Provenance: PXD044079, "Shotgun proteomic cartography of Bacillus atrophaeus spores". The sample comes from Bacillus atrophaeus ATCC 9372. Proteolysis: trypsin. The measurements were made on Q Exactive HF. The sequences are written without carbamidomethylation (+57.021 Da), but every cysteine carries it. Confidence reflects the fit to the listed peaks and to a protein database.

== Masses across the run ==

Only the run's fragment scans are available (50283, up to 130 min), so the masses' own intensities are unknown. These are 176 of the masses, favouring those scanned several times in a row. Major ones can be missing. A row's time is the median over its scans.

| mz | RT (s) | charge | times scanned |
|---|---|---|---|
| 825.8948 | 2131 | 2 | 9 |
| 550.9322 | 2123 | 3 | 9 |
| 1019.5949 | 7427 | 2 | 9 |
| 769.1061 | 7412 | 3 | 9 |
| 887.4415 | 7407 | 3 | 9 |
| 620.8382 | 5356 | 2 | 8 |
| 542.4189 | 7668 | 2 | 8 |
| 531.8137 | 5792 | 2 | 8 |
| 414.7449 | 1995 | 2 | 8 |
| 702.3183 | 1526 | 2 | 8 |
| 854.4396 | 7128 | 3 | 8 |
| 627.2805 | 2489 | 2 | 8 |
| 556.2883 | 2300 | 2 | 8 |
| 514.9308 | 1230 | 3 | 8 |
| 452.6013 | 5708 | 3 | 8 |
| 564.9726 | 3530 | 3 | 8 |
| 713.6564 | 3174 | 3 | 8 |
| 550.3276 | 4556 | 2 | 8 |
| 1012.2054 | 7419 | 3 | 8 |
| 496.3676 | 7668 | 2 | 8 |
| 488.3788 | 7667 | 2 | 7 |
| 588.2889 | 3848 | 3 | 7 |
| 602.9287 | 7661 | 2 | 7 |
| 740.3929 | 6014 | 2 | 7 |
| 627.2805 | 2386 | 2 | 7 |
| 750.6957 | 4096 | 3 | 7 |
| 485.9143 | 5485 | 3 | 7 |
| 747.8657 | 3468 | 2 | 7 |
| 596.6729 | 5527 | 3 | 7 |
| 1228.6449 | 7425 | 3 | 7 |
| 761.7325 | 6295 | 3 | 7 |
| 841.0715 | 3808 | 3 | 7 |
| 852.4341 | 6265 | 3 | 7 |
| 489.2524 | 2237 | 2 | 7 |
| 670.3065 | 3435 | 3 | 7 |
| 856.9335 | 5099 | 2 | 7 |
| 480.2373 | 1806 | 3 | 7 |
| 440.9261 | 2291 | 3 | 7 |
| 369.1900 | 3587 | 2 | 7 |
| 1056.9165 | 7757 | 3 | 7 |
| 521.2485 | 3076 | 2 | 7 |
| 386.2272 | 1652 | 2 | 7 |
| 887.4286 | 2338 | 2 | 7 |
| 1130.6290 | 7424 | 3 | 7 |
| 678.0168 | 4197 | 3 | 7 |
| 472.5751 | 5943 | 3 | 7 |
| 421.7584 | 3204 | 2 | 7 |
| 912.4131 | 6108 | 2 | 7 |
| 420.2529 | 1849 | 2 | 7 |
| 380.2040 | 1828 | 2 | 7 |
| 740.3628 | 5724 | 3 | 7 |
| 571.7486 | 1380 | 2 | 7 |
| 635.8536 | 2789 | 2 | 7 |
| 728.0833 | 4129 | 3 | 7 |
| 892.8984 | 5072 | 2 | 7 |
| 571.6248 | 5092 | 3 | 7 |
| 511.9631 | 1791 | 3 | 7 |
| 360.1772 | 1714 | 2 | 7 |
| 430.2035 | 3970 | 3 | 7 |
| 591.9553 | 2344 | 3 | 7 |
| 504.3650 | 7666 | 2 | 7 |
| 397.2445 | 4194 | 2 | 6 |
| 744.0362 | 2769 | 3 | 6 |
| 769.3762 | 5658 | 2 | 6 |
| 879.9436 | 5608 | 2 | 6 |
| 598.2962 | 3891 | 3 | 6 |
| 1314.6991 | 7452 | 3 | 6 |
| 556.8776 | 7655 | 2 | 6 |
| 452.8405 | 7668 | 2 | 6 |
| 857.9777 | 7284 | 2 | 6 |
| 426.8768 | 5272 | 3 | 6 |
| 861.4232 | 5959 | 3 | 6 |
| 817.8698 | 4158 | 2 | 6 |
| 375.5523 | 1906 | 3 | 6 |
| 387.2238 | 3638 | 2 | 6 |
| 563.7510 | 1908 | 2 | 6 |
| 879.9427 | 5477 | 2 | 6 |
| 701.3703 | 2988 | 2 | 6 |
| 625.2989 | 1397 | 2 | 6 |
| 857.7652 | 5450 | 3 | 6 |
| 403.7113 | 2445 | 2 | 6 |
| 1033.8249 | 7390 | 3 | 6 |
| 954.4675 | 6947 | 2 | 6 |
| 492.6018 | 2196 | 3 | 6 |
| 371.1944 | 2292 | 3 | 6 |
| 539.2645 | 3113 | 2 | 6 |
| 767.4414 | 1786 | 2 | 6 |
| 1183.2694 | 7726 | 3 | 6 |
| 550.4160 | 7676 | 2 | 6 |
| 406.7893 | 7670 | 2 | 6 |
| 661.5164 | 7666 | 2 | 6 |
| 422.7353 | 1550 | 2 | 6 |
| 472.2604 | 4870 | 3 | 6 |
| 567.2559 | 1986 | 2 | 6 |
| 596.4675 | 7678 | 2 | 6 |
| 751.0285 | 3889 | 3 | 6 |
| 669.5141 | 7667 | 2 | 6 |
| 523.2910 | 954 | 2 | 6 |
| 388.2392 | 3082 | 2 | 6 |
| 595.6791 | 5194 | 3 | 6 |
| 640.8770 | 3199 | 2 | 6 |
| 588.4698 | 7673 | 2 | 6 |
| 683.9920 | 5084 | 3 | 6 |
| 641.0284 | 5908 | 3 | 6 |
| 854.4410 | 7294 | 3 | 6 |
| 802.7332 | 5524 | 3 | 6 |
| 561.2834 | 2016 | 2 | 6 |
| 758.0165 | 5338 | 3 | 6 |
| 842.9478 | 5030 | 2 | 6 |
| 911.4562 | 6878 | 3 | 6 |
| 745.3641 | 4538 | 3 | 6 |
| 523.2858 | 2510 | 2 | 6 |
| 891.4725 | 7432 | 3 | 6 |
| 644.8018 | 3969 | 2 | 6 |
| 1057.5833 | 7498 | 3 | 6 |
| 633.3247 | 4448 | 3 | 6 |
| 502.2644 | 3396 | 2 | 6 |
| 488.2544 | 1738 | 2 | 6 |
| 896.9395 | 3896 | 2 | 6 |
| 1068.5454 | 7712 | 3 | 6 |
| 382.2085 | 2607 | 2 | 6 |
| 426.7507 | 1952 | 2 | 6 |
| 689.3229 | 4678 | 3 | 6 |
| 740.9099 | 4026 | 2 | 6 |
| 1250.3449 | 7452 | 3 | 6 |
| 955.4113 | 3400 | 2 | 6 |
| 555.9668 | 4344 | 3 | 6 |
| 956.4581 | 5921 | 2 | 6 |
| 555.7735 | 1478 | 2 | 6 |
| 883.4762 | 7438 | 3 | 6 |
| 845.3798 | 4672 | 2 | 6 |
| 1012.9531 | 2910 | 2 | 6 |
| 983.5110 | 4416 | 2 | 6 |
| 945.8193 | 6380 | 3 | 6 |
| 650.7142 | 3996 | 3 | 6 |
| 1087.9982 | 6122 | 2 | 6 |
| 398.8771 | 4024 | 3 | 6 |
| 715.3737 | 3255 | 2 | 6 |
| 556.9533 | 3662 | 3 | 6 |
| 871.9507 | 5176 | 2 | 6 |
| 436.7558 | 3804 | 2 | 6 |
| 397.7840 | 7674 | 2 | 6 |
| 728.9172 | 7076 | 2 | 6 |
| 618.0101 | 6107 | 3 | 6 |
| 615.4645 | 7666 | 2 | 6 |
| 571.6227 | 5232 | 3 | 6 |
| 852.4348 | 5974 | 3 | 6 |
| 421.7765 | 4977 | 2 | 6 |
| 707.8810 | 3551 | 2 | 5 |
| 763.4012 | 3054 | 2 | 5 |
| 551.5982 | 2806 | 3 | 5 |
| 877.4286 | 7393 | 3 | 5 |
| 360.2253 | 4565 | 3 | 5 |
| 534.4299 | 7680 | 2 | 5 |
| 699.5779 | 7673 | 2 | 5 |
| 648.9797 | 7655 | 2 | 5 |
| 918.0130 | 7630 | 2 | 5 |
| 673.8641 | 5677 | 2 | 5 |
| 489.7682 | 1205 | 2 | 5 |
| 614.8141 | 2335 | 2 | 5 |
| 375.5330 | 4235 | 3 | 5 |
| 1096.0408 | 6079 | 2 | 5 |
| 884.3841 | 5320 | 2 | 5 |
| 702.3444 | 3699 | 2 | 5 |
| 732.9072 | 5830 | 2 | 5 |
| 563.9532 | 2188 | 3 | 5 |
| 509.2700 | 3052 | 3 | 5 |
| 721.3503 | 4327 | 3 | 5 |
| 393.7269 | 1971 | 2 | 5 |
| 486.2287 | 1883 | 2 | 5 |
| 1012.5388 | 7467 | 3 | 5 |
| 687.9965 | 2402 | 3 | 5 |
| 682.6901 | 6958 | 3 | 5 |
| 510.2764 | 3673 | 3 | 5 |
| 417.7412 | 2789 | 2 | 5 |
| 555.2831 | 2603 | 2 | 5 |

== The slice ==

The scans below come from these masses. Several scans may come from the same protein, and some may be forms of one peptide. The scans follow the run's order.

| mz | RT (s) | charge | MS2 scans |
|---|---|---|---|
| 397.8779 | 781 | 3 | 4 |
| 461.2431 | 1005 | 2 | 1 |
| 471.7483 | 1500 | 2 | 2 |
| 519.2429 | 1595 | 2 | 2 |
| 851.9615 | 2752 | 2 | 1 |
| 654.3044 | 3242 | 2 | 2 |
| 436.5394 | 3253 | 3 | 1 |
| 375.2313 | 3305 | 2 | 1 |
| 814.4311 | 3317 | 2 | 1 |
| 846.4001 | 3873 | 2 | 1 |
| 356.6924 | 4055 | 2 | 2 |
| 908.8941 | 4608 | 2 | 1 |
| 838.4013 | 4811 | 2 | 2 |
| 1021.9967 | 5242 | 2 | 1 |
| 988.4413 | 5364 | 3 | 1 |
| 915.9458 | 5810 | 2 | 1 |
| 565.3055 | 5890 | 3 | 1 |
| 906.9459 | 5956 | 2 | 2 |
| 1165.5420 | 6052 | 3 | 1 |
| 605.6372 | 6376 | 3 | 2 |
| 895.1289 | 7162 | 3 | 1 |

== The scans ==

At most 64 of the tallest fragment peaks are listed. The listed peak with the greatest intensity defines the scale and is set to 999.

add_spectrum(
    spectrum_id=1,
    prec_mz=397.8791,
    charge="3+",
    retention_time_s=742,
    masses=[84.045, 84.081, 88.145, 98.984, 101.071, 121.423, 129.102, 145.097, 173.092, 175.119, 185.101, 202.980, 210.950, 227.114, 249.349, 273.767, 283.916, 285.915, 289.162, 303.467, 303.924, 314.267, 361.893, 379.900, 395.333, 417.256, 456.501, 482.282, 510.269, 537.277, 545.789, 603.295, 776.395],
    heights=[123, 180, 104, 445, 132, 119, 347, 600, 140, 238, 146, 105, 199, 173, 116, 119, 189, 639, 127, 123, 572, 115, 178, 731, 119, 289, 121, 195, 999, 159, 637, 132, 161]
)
Annotated peaks: imm(K-17) 84.081; a2 145.097; b2 173.092; y1 175.119; y2 289.162; y3 417.256; y8^2 510.269; y9-17^2 537.277; y9^2 545.789; y6 776.395
Top candidate: TASRPFDKNR
Match confidence: near certain, 99%
Could also be: none close

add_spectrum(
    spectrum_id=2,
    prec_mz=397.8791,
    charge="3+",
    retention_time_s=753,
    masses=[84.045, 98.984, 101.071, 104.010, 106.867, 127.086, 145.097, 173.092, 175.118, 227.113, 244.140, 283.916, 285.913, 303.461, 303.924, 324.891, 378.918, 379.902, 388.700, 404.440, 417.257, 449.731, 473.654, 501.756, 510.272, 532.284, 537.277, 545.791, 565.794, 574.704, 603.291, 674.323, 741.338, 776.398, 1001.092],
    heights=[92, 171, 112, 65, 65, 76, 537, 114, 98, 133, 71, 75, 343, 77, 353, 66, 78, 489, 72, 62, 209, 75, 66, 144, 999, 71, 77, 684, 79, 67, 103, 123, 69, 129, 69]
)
Same precursor as scan 1 and at about the same time. Shared peaks include that scan's b2, y1, y3, y6, y8^2 and y9^2.
Annotated peaks: a2 145.097; b2 173.092; y1 175.118; SR internal 244.140; y6^2 388.700; y3 417.257; y8-17^2 501.756; y8^2 510.272; y4 532.284; y9-17^2 537.277; y9^2 545.791; y6 776.398
Top candidate: TASRPFDKNR
Match confidence: near certain, 99%
Could also be: none close

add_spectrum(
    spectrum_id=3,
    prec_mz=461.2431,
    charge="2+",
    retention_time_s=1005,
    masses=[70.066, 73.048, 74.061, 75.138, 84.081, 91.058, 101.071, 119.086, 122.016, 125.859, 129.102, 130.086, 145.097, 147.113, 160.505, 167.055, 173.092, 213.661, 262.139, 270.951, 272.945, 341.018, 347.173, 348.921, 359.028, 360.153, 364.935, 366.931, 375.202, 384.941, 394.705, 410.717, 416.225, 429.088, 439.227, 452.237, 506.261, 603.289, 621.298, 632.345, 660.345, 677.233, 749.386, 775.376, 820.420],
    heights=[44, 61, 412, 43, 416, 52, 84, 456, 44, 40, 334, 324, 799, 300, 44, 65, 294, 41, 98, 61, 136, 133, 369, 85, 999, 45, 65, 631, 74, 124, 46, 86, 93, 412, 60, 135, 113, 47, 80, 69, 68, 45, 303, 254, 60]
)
Against scan 1, the neutral mass is about 270.14 Da lighter. Shared peaks include scan 1's b2. Shifted by that mass, divided by the ion's charge: that scan's y3 to 147.113 (y1 here), y6 to 506.261 (y4 here), y8^2 to 375.202 (y6^2 here), y9^2 to 410.717 (y7^2 here).
Annotated peaks: imm(P) 70.066; a1 74.061; imm(K-17) 84.081; y1-18 129.102; y1-17 130.086; a2 145.097; y1 147.113; b2 173.092; y2 262.139; PFD internal 360.153; y6^2 375.202; y7^2 410.717; b4 416.225; precursor-18^2 452.237; y4 506.261; b6 660.345; y6 749.386; b7 775.376; y7 820.420
Top candidate: TASRPFDK
Match confidence: near certain, 99%
Could also be: none close

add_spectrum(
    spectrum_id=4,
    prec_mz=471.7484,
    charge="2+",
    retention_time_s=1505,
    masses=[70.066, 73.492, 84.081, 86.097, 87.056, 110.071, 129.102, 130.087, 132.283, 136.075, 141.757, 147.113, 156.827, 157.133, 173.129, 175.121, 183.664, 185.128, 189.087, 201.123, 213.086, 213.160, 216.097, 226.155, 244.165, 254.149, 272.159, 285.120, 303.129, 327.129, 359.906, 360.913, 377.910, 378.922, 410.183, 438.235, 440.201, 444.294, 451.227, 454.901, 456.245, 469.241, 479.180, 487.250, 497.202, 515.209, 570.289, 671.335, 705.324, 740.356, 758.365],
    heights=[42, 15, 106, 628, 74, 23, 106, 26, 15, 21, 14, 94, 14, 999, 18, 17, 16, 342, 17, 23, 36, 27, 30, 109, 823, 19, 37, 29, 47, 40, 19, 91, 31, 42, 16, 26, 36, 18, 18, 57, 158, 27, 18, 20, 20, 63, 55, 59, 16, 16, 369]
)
Annotated peaks: imm(P) 70.066; imm(K-17) 84.081; imm(L/I) 86.097; imm(N) 87.056; y1-18 129.102; y1-17 130.087; y1 147.113; a2 157.133; LS-28 internal 173.129; b2 185.128; ST internal 189.087; LS internal 201.123; PD internal 213.086; TN internal 216.097; y2-18 226.155; y2 244.165; b3-18 254.149; b3 272.159; STN-18 internal 285.120; STN internal 303.129; NPD internal 327.129; y4-18 438.235; y4 456.245; b5-18 469.241; b5 487.250; y5 570.289; y6 671.335; y7-18 740.356; y7 758.365
Top candidate: ALSTNPDPK
Match confidence: near certain, 99%
Could also be: none close

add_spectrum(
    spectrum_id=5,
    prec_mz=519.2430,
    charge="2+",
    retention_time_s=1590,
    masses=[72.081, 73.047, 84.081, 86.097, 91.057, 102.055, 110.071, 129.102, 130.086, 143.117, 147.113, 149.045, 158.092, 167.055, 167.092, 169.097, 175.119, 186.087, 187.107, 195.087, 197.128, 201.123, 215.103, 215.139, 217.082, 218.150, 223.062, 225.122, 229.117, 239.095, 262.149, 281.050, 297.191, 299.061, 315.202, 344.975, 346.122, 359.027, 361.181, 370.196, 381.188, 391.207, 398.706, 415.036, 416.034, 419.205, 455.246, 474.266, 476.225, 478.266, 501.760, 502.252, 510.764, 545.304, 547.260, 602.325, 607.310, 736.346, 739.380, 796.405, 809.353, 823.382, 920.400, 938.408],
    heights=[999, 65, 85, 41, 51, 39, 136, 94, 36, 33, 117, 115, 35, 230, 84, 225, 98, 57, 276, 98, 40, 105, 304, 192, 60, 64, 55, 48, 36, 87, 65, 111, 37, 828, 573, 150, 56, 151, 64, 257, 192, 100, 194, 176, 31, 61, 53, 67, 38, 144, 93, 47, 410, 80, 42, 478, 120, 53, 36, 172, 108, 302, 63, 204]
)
Annotated peaks: imm(V) 72.081; imm(K-17) 84.081; imm(E) 102.055; y1-18 129.102; y1-17 130.086; y1 147.113; a2 187.107; y2-17 201.123; b2 215.103; y2 218.150; y3-18 297.191; y3 315.202; SEE internal 346.122; y4 478.266; y5 607.310; y6 736.346; y7 823.382; y8-18 920.400; y8 938.408
Top candidate: VDSEEYPAK
Match confidence: near certain, 99%
Could also be: none close
Probable second peptide in the scan: EIGHGALGER [z=2] - y1 175.119; y3 361.181; y4 474.266; y5 545.304; y6 602.325; y7 739.380; y8 796.405

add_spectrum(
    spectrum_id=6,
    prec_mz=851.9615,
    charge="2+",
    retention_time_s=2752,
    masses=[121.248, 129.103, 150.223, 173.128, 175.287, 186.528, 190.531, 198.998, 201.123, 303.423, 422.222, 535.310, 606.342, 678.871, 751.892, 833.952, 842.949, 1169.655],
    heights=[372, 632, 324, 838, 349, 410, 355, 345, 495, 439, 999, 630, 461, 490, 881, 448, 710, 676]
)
Annotated peaks: y1-18 129.103; a2 173.128; b2 201.123; y4 422.222; y5 535.310; y6 606.342; y14^2 751.892; precursor-18^2 842.949; y11 1169.655
Top candidate: TVFGEHANKLAISSTK
Match confidence: very likely, 90%
Could also be: none close

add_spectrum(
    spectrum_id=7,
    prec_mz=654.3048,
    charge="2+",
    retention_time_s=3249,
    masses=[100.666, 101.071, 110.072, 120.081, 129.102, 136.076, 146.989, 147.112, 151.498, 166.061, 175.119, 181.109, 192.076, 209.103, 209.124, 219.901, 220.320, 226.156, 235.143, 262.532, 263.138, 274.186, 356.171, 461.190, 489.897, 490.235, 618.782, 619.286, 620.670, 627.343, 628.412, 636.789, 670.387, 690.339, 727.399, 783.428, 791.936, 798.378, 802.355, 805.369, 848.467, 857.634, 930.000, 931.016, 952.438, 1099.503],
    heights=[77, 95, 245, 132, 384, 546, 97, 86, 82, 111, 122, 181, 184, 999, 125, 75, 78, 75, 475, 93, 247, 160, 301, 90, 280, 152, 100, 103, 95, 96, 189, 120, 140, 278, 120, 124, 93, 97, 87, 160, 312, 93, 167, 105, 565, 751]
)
Annotated peaks: imm(H) 110.072; imm(F) 120.081; y1 175.119; a2 181.109; b2 209.103; y2 274.186; b3 356.171; y10^2 618.782; y10^2 13C 619.286; y6 690.339; y7 805.369; y8 952.438; y9 1099.503
Top candidate: AHFFDGETEVR
Match confidence: near certain, 99%
Could also be: none close

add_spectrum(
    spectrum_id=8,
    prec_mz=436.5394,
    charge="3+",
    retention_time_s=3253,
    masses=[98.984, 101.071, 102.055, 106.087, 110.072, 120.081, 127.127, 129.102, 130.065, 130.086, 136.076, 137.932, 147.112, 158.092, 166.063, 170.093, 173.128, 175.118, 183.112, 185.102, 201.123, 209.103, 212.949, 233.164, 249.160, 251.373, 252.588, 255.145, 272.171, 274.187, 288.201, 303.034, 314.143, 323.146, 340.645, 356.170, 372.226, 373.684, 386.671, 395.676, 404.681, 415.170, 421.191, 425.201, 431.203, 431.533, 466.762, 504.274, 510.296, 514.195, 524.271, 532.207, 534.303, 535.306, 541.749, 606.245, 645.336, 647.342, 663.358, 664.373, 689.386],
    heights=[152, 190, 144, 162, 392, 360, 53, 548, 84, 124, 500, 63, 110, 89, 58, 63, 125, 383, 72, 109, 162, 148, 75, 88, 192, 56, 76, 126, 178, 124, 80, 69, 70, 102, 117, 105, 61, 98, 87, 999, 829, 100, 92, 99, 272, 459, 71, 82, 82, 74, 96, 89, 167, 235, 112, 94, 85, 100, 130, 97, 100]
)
The same neutral mass as scan 7, at another charge and at about the same time. Recurring here: that scan's b2, b3, y1 and y2.
Annotated peaks: imm(E) 102.055; imm(H) 110.072; imm(F) 120.081; y1-17 158.092; y1 175.118; b2 209.103; y2 274.187; b3 356.170; y4 504.274; y9-17^2 541.749
Top candidate: AHFFDGETEVR
Match confidence: very likely, 95%
Could also be: none close

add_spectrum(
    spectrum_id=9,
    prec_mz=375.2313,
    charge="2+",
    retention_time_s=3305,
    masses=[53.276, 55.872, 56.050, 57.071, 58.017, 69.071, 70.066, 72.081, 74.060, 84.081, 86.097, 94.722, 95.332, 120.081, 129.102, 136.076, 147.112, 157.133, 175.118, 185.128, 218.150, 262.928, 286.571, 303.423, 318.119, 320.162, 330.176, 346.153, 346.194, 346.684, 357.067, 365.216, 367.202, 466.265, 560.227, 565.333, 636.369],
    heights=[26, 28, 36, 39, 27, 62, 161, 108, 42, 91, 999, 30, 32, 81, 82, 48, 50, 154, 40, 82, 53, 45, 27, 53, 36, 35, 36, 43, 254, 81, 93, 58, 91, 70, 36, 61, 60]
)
Annotated peaks: imm(V) 72.081; imm(T) 74.060; imm(K-17) 84.081; imm(L/I) 86.097; imm(F) 120.081; y1-18 129.102; y1 147.112; a2 157.133; b2 185.128; y2 218.150; TFA internal 320.162; y3 365.216; y4 466.265; y5 565.333; y6 636.369
Top candidate: IAVTFAK
Match confidence: near certain, 99%
Could also be: none close

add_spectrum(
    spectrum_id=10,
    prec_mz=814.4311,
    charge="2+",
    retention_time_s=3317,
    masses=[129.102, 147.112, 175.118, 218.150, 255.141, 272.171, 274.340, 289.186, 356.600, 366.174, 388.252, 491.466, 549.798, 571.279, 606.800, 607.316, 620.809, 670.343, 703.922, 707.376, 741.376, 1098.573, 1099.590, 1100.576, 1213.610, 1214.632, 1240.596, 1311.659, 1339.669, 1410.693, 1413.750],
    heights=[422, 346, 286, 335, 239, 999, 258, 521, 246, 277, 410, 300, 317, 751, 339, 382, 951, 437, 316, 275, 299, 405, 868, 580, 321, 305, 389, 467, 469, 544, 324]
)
Annotated peaks: y1-18 129.102; y1 147.112; y2 218.150; y3 289.186; y4 388.252; b9^2 571.279; b10^2 620.809; b11^2 670.343; b13^2 741.376; b10 1240.596; b11 1339.669; b12 1410.693
Top candidate: KMDRFTQYAVVAAK
Match confidence: very likely, 90%
Could also be: none close

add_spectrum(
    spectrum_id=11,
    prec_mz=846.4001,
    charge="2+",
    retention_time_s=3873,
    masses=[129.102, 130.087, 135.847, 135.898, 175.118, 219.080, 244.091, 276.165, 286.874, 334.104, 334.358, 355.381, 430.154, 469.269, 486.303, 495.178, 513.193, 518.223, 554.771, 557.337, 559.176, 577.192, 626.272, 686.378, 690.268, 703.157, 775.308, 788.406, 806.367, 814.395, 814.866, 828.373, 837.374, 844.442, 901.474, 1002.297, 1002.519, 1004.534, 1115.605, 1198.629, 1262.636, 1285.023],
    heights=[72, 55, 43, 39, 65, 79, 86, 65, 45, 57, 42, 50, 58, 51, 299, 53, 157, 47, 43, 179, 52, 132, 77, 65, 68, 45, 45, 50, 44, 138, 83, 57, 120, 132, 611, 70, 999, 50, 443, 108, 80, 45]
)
Annotated peaks: y1 175.118; AM(+15.99) internal 219.080; b3 244.091; y2 276.165; DAM(+15.99) internal 334.104; b5 430.154; y4-17 469.269; y4 486.303; b6-64 513.193; y5 557.337; b6-18 559.176; b6 577.192; b7-64 626.272; y6 686.378; b7 690.268; precursor-64^2 814.395; precursor-18^2 837.374; y8 844.442; y9 901.474; y10 1002.519; y11 1115.605; y12-64 1198.629; y12 1262.636
Top candidate: GDADAM(+15.99)ITGGTEAPLTR
Match confidence: near certain, 99%
Could also be: none close

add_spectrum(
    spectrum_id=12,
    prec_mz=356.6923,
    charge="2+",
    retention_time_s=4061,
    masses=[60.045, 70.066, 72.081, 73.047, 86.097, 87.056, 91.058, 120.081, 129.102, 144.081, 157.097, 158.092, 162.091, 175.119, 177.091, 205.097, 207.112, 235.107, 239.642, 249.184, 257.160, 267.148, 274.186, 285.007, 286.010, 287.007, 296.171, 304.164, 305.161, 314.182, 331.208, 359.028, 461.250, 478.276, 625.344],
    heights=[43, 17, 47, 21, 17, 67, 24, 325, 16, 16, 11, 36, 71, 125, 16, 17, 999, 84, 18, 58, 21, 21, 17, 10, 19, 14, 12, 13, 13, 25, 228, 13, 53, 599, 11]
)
Annotated peaks: none made
Top candidate: no confident match

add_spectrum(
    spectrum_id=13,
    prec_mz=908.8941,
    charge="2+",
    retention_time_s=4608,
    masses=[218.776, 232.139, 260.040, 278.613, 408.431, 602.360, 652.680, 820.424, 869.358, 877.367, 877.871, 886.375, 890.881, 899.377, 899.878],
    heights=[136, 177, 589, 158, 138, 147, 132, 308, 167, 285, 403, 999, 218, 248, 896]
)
Annotated peaks: none made
Top candidate: unassigned

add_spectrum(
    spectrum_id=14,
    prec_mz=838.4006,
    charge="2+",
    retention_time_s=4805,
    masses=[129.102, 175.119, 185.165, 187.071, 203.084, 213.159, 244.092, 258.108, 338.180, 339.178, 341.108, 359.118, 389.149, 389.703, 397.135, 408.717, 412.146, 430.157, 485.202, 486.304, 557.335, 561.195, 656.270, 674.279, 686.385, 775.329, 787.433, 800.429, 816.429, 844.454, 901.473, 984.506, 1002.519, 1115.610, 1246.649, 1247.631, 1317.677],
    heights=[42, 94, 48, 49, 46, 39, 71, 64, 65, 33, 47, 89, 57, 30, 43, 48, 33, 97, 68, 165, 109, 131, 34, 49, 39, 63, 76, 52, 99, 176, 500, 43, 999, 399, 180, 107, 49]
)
Compared with scan 11, this peptide measures about 16.00 Da lighter. The peaks in common include that scan's y1, y4, y5, y6, y8, y9, y10 and y11. Moved by the same mass: scan 11's b6 to 561.195, b7 to 674.279, y12 to 1246.649.
Annotated peaks: y1 175.119; DA internal 187.071; AM internal 203.084; b3 244.092; ADA internal 258.108; b4-18 341.108; b4 359.118; ADAM internal 389.149; b5-18 412.146; b5 430.157; y4 486.304; y5 557.335; b6 561.195; b7-18 656.270; b7 674.279; y6 686.385; b8 775.329; y7 787.433; y8 844.454; y9 901.473; y10-18 984.506; y10 1002.519; y11 1115.610; y12 1246.649; y13 1317.677
Top candidate: GDADAMITGGTEAPLTR
Match confidence: near certain, 99%
Could also be: none close

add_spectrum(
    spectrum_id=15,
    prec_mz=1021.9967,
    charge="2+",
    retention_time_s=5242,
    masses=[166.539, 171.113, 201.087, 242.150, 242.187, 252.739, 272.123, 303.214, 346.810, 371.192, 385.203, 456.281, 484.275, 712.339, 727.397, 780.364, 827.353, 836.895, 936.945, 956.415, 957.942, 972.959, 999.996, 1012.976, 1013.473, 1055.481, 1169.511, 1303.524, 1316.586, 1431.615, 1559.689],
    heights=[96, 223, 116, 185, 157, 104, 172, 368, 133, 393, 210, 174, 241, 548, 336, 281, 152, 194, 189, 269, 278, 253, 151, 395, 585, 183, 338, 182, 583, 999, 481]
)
Annotated peaks: b2 171.113; AE internal 201.087; b3 242.150; LK internal 242.187; AAE internal 272.123; y2 303.214; b4 371.192; a5 456.281; b5 484.275; y5 712.339; b7 727.397; y12^2 780.364; y13^2 836.895; y15^2 936.945; y7 956.415; precursor-18^2 1012.976; precursor-17^2 1013.473; y8 1055.481; y9 1169.511; y10 1316.586; y11 1431.615; y12 1559.689
Top candidate: VAAELKDFNVEDYMDRK
Match confidence: near certain, 99%
Could also be: none close

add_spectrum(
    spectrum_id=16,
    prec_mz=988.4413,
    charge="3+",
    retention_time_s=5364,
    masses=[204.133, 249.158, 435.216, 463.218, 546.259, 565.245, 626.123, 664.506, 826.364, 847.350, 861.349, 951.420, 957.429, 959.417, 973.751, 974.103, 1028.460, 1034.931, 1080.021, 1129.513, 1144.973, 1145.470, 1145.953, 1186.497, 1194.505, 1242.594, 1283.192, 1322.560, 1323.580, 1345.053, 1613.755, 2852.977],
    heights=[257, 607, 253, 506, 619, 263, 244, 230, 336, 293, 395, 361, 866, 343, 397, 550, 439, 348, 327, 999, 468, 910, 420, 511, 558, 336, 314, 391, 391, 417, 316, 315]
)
Annotated peaks: a2 249.158; b4 463.218; y6 546.259; b16^2 861.349; y10 957.429; b18-18^2 959.417; y11 1028.460; y21^2 1034.931; y12 1129.513; y23^2 1144.973; y23^2 13C 1145.470; y24^2 1194.505; y13 1242.594; b26-17^2 1322.560; y16 1613.755
Top candidate: IYGEIVGYGSTGDAYHITAPAQDGEGGAR, carrying a calcium ion in place of two protons (+37.947 Da) at an undetermined site
Match confidence: toss-up, 40%
Could also be: none close

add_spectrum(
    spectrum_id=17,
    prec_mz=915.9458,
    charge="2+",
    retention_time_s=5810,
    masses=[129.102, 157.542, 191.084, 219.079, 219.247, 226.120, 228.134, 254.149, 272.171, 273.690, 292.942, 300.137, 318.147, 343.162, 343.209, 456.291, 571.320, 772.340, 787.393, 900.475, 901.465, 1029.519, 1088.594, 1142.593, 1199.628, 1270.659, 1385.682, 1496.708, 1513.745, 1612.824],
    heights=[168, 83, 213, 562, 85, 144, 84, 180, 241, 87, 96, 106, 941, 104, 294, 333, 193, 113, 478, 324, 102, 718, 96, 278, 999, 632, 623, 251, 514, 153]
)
Annotated peaks: a2 191.084; b2 219.079; VQ internal 228.134; b3-64 254.149; y2 272.171; b3-18 300.137; b3 318.147; VQD internal 343.162; y3 343.209; y4 456.291; y5 571.320; y7 787.393; y8 900.475; y9 1029.519; y10 1142.593; y11 1199.628; y12 1270.659; y13 1385.682; y14-17 1496.708; y14 1513.745; y15 1612.824
Top candidate: M(+15.99)AVQDAGLEITDDIAPR
Match confidence: near certain, 99%
Could also be: none close

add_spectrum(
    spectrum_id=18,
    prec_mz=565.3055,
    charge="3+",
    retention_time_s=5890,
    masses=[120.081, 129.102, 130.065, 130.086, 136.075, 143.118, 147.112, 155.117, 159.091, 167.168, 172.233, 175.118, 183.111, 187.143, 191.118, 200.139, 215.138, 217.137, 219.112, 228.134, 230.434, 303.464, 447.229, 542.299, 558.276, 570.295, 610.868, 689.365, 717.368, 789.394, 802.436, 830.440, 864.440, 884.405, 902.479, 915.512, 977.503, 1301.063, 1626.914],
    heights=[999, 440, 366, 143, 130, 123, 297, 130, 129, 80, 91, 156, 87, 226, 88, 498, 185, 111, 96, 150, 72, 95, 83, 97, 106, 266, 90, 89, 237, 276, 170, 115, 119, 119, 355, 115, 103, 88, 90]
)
Annotated peaks: imm(F) 120.081; y1-18 129.102; y2-17^2 130.065; y1-17 130.086; y1 147.112; a5 542.299; b5 570.295; a6 689.365; b6 717.368; b7 830.440; y7 864.440; b8 977.503
Top candidate: RLGNEFLFQELAEK
Match confidence: very likely, 90%
Could also be: none close

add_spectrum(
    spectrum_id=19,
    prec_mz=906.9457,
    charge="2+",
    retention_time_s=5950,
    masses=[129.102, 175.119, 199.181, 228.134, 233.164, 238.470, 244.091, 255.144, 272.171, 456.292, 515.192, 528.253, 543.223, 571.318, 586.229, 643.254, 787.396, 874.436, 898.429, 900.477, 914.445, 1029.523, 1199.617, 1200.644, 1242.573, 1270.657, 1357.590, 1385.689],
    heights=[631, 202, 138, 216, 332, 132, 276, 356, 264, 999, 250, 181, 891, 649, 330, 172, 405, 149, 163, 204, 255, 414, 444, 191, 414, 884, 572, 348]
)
Annotated peaks: none made
Top candidate: no peptide assigned

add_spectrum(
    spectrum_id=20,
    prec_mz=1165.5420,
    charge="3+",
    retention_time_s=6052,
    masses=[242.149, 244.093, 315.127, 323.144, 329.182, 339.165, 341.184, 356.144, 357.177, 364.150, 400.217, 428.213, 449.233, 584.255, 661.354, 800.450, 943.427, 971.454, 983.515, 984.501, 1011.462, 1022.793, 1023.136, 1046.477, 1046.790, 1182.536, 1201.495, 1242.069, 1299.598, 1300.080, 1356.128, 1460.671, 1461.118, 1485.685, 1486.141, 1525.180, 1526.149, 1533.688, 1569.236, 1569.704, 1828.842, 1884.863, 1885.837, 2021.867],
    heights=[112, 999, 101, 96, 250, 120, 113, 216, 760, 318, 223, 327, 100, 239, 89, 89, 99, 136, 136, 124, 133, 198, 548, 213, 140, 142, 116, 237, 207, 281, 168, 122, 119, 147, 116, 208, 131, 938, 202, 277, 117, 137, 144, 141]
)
Annotated peaks: AGL internal 242.149; b3 244.093; NAH internal 323.144; a4 329.182; b4-18 339.165; PEE internal 356.144; b4 357.177; a5 400.217; b5 428.213; PEEID internal 584.255; y8 983.515; b10 1011.462; y21^2 1242.069; y22^2 1299.598; y23^2 1356.128; y26-17^2 1525.180; y26^2 1533.688; y27^2 1569.236; y16 1884.863
Top candidate: DAGLAPEEIDYINAHGTSTYYNDKYETMAIK selected as M+1
Match confidence: very likely, 90%
Could also be: none close

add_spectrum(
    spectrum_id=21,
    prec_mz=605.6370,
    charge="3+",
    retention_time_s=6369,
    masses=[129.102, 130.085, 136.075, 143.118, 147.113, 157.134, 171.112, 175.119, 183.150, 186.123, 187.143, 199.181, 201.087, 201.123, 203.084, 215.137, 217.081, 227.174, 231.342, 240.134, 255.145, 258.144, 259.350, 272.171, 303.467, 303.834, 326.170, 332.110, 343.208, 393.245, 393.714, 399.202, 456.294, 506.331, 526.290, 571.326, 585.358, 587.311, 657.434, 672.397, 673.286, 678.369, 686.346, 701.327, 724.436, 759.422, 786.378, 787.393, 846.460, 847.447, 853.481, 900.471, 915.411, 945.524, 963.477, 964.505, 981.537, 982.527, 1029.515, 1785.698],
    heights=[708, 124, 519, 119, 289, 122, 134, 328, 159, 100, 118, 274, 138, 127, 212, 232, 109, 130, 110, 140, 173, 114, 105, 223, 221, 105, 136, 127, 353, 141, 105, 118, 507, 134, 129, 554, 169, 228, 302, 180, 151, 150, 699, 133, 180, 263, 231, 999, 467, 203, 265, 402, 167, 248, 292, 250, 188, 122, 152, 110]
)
Against scan 17, the neutral mass is about 15.99 Da lighter. Shared peaks include scan 17's y2, y3, y4, y5, y7, y8 and y9.
Annotated peaks: y1 175.119; b2 203.084; y2-17 255.145; y2 272.171; TDD internal 332.110; y3 343.208; y4 456.294; y5 571.326; b7 673.286; y6 686.346; b8 786.378; y7 787.393; y8 900.471; b9 915.411; y9 1029.515
Top candidate: MAVQDAGLEITDDIAPR
Match confidence: near certain, 99%
Could also be: none close

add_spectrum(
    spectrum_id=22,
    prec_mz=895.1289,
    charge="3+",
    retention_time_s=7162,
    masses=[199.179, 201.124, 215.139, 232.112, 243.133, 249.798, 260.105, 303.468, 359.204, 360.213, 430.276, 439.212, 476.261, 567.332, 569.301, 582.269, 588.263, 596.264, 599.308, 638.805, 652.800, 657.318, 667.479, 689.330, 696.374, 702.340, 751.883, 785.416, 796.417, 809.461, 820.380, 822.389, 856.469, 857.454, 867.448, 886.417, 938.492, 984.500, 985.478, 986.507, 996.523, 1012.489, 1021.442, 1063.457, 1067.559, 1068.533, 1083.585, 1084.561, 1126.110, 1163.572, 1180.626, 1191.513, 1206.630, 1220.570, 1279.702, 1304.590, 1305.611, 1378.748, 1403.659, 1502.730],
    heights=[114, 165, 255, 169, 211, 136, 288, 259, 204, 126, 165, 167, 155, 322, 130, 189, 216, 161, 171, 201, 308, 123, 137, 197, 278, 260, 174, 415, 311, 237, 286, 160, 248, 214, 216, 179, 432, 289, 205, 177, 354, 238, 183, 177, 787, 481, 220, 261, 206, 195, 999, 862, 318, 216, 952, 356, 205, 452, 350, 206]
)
Annotated peaks: LE-28 internal 215.139; LE internal 243.133; y4 430.276; y5 567.332; b12^2 596.264; b13^2 652.800; b6 689.330; y6 696.374; b14^2 702.340; b15^2 751.883; y7 809.461; b7 820.380; y8 938.492; b19-17^2 985.478; b10 1063.457; y9 1067.559; y10 1180.626; b12 1191.513; y23^2 1206.630; y11 1279.702; b13 1304.590; y12 1378.748; b14 1403.659; b15 1502.730
Top candidate: NRDGFVMGEGAGIVVLEELEHALAR selected as M+1
Match confidence: near certain, 99%
Could also be: none close

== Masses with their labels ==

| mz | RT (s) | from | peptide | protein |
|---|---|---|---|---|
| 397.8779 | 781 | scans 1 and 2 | TASRPFDKNR | 3-oxoacyl-[acyl-carrier-protein] synthase 2 (A0ABM5LV39) |
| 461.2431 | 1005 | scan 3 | TASRPFDK | 3-oxoacyl-[acyl-carrier-protein] synthase 2 (A0ABM5LV39) |
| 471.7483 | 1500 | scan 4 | ALSTNPDPK | 3-oxoacyl-[acyl-carrier-protein] synthase 2 (A0ABM5LV39) |
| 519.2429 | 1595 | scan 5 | VDSEEYPAK | 3-oxoacyl-[acyl-carrier-protein] synthase 2 (A0ABM5LV39) |
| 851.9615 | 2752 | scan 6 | TVFGEHANKLAISSTK | 3-oxoacyl-[acyl-carrier-protein] synthase 2 (A0ABM5LV39) |
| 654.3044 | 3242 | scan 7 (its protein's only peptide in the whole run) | AHFFDGETEVR | Multiple sugar-binding transporter ATP-binding protein (A0ABN3ZJE3) (rests on one peptide) |
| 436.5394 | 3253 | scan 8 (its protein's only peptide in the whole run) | AHFFDGETEVR | Multiple sugar-binding transporter ATP-binding protein (A0ABN3ZJE3) (rests on one peptide) |
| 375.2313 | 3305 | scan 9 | IAVTFAK | Iron-sulfur-binding reductase (A0ABN3ZG55) |
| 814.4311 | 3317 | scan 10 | KMDRFTQYAVVAAK | 3-oxoacyl-[acyl-carrier-protein] synthase 2 (A0ABM5LV39) |
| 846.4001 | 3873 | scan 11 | GDADAM(+15.99)ITGGTEAPLTR | 3-oxoacyl-[acyl-carrier-protein] synthase 2 (A0ABM5LV39) |
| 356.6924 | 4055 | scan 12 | unknown | - |
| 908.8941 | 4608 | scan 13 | unknown | - |
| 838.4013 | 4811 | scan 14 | GDADAMITGGTEAPLTR | 3-oxoacyl-[acyl-carrier-protein] synthase 2 (A0ABM5LV39) |
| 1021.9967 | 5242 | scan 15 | VAAELKDFNVEDYMDRK | 3-oxoacyl-[acyl-carrier-protein] synthase 2 (A0ABM5LV39) |
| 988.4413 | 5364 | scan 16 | IYGEIVGYGSTGDAYHITAPAQDGEGGAR + a calcium ion in place of two protons (+37.947 Da) (site open) (only a guess) | 3-oxoacyl-[acyl-carrier-protein] synthase 2 (A0ABM5LV39), if the peptide is right |
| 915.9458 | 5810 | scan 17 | M(+15.99)AVQDAGLEITDDIAPR | 3-oxoacyl-[acyl-carrier-protein] synthase 2 (A0ABM5LV39) |
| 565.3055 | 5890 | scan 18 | RLGNEFLFQELAEK | Iron-sulfur-binding reductase (A0ABN3ZG55) |
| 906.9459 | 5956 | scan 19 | unknown | - |
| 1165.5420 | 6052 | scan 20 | DAGLAPEEIDYINAHGTSTYYNDKYETMAIK selected as M+1 | 3-oxoacyl-[acyl-carrier-protein] synthase 2 (A0ABM5LV39) |
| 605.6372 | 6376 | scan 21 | MAVQDAGLEITDDIAPR | 3-oxoacyl-[acyl-carrier-protein] synthase 2 (A0ABM5LV39) |
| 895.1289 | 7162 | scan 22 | NRDGFVMGEGAGIVVLEELEHALAR selected as M+1 | 3-oxoacyl-[acyl-carrier-protein] synthase 2 (A0ABM5LV39) |

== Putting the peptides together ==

- Scans 1, 2, 3, 4, 5, 6, 10, 11, 14, 15, 17, 20, 21 and 22: 11 peptides of 3-oxoacyl-[acyl-carrier-protein] synthase 2 (BATR1942_03300, A0ABM5LV39). These scans cover residues 41-66, 70-100, 181-197, 208-249 and 289-335 of its 412 residues. Scan 16 may belong here too.
- Scans 9 and 18: 2 peptides of Iron-sulfur-binding reductase (BATR1942_16550, A0ABN3ZG55). These scans cover residues 506-512 and 537-550 of its 741 residues.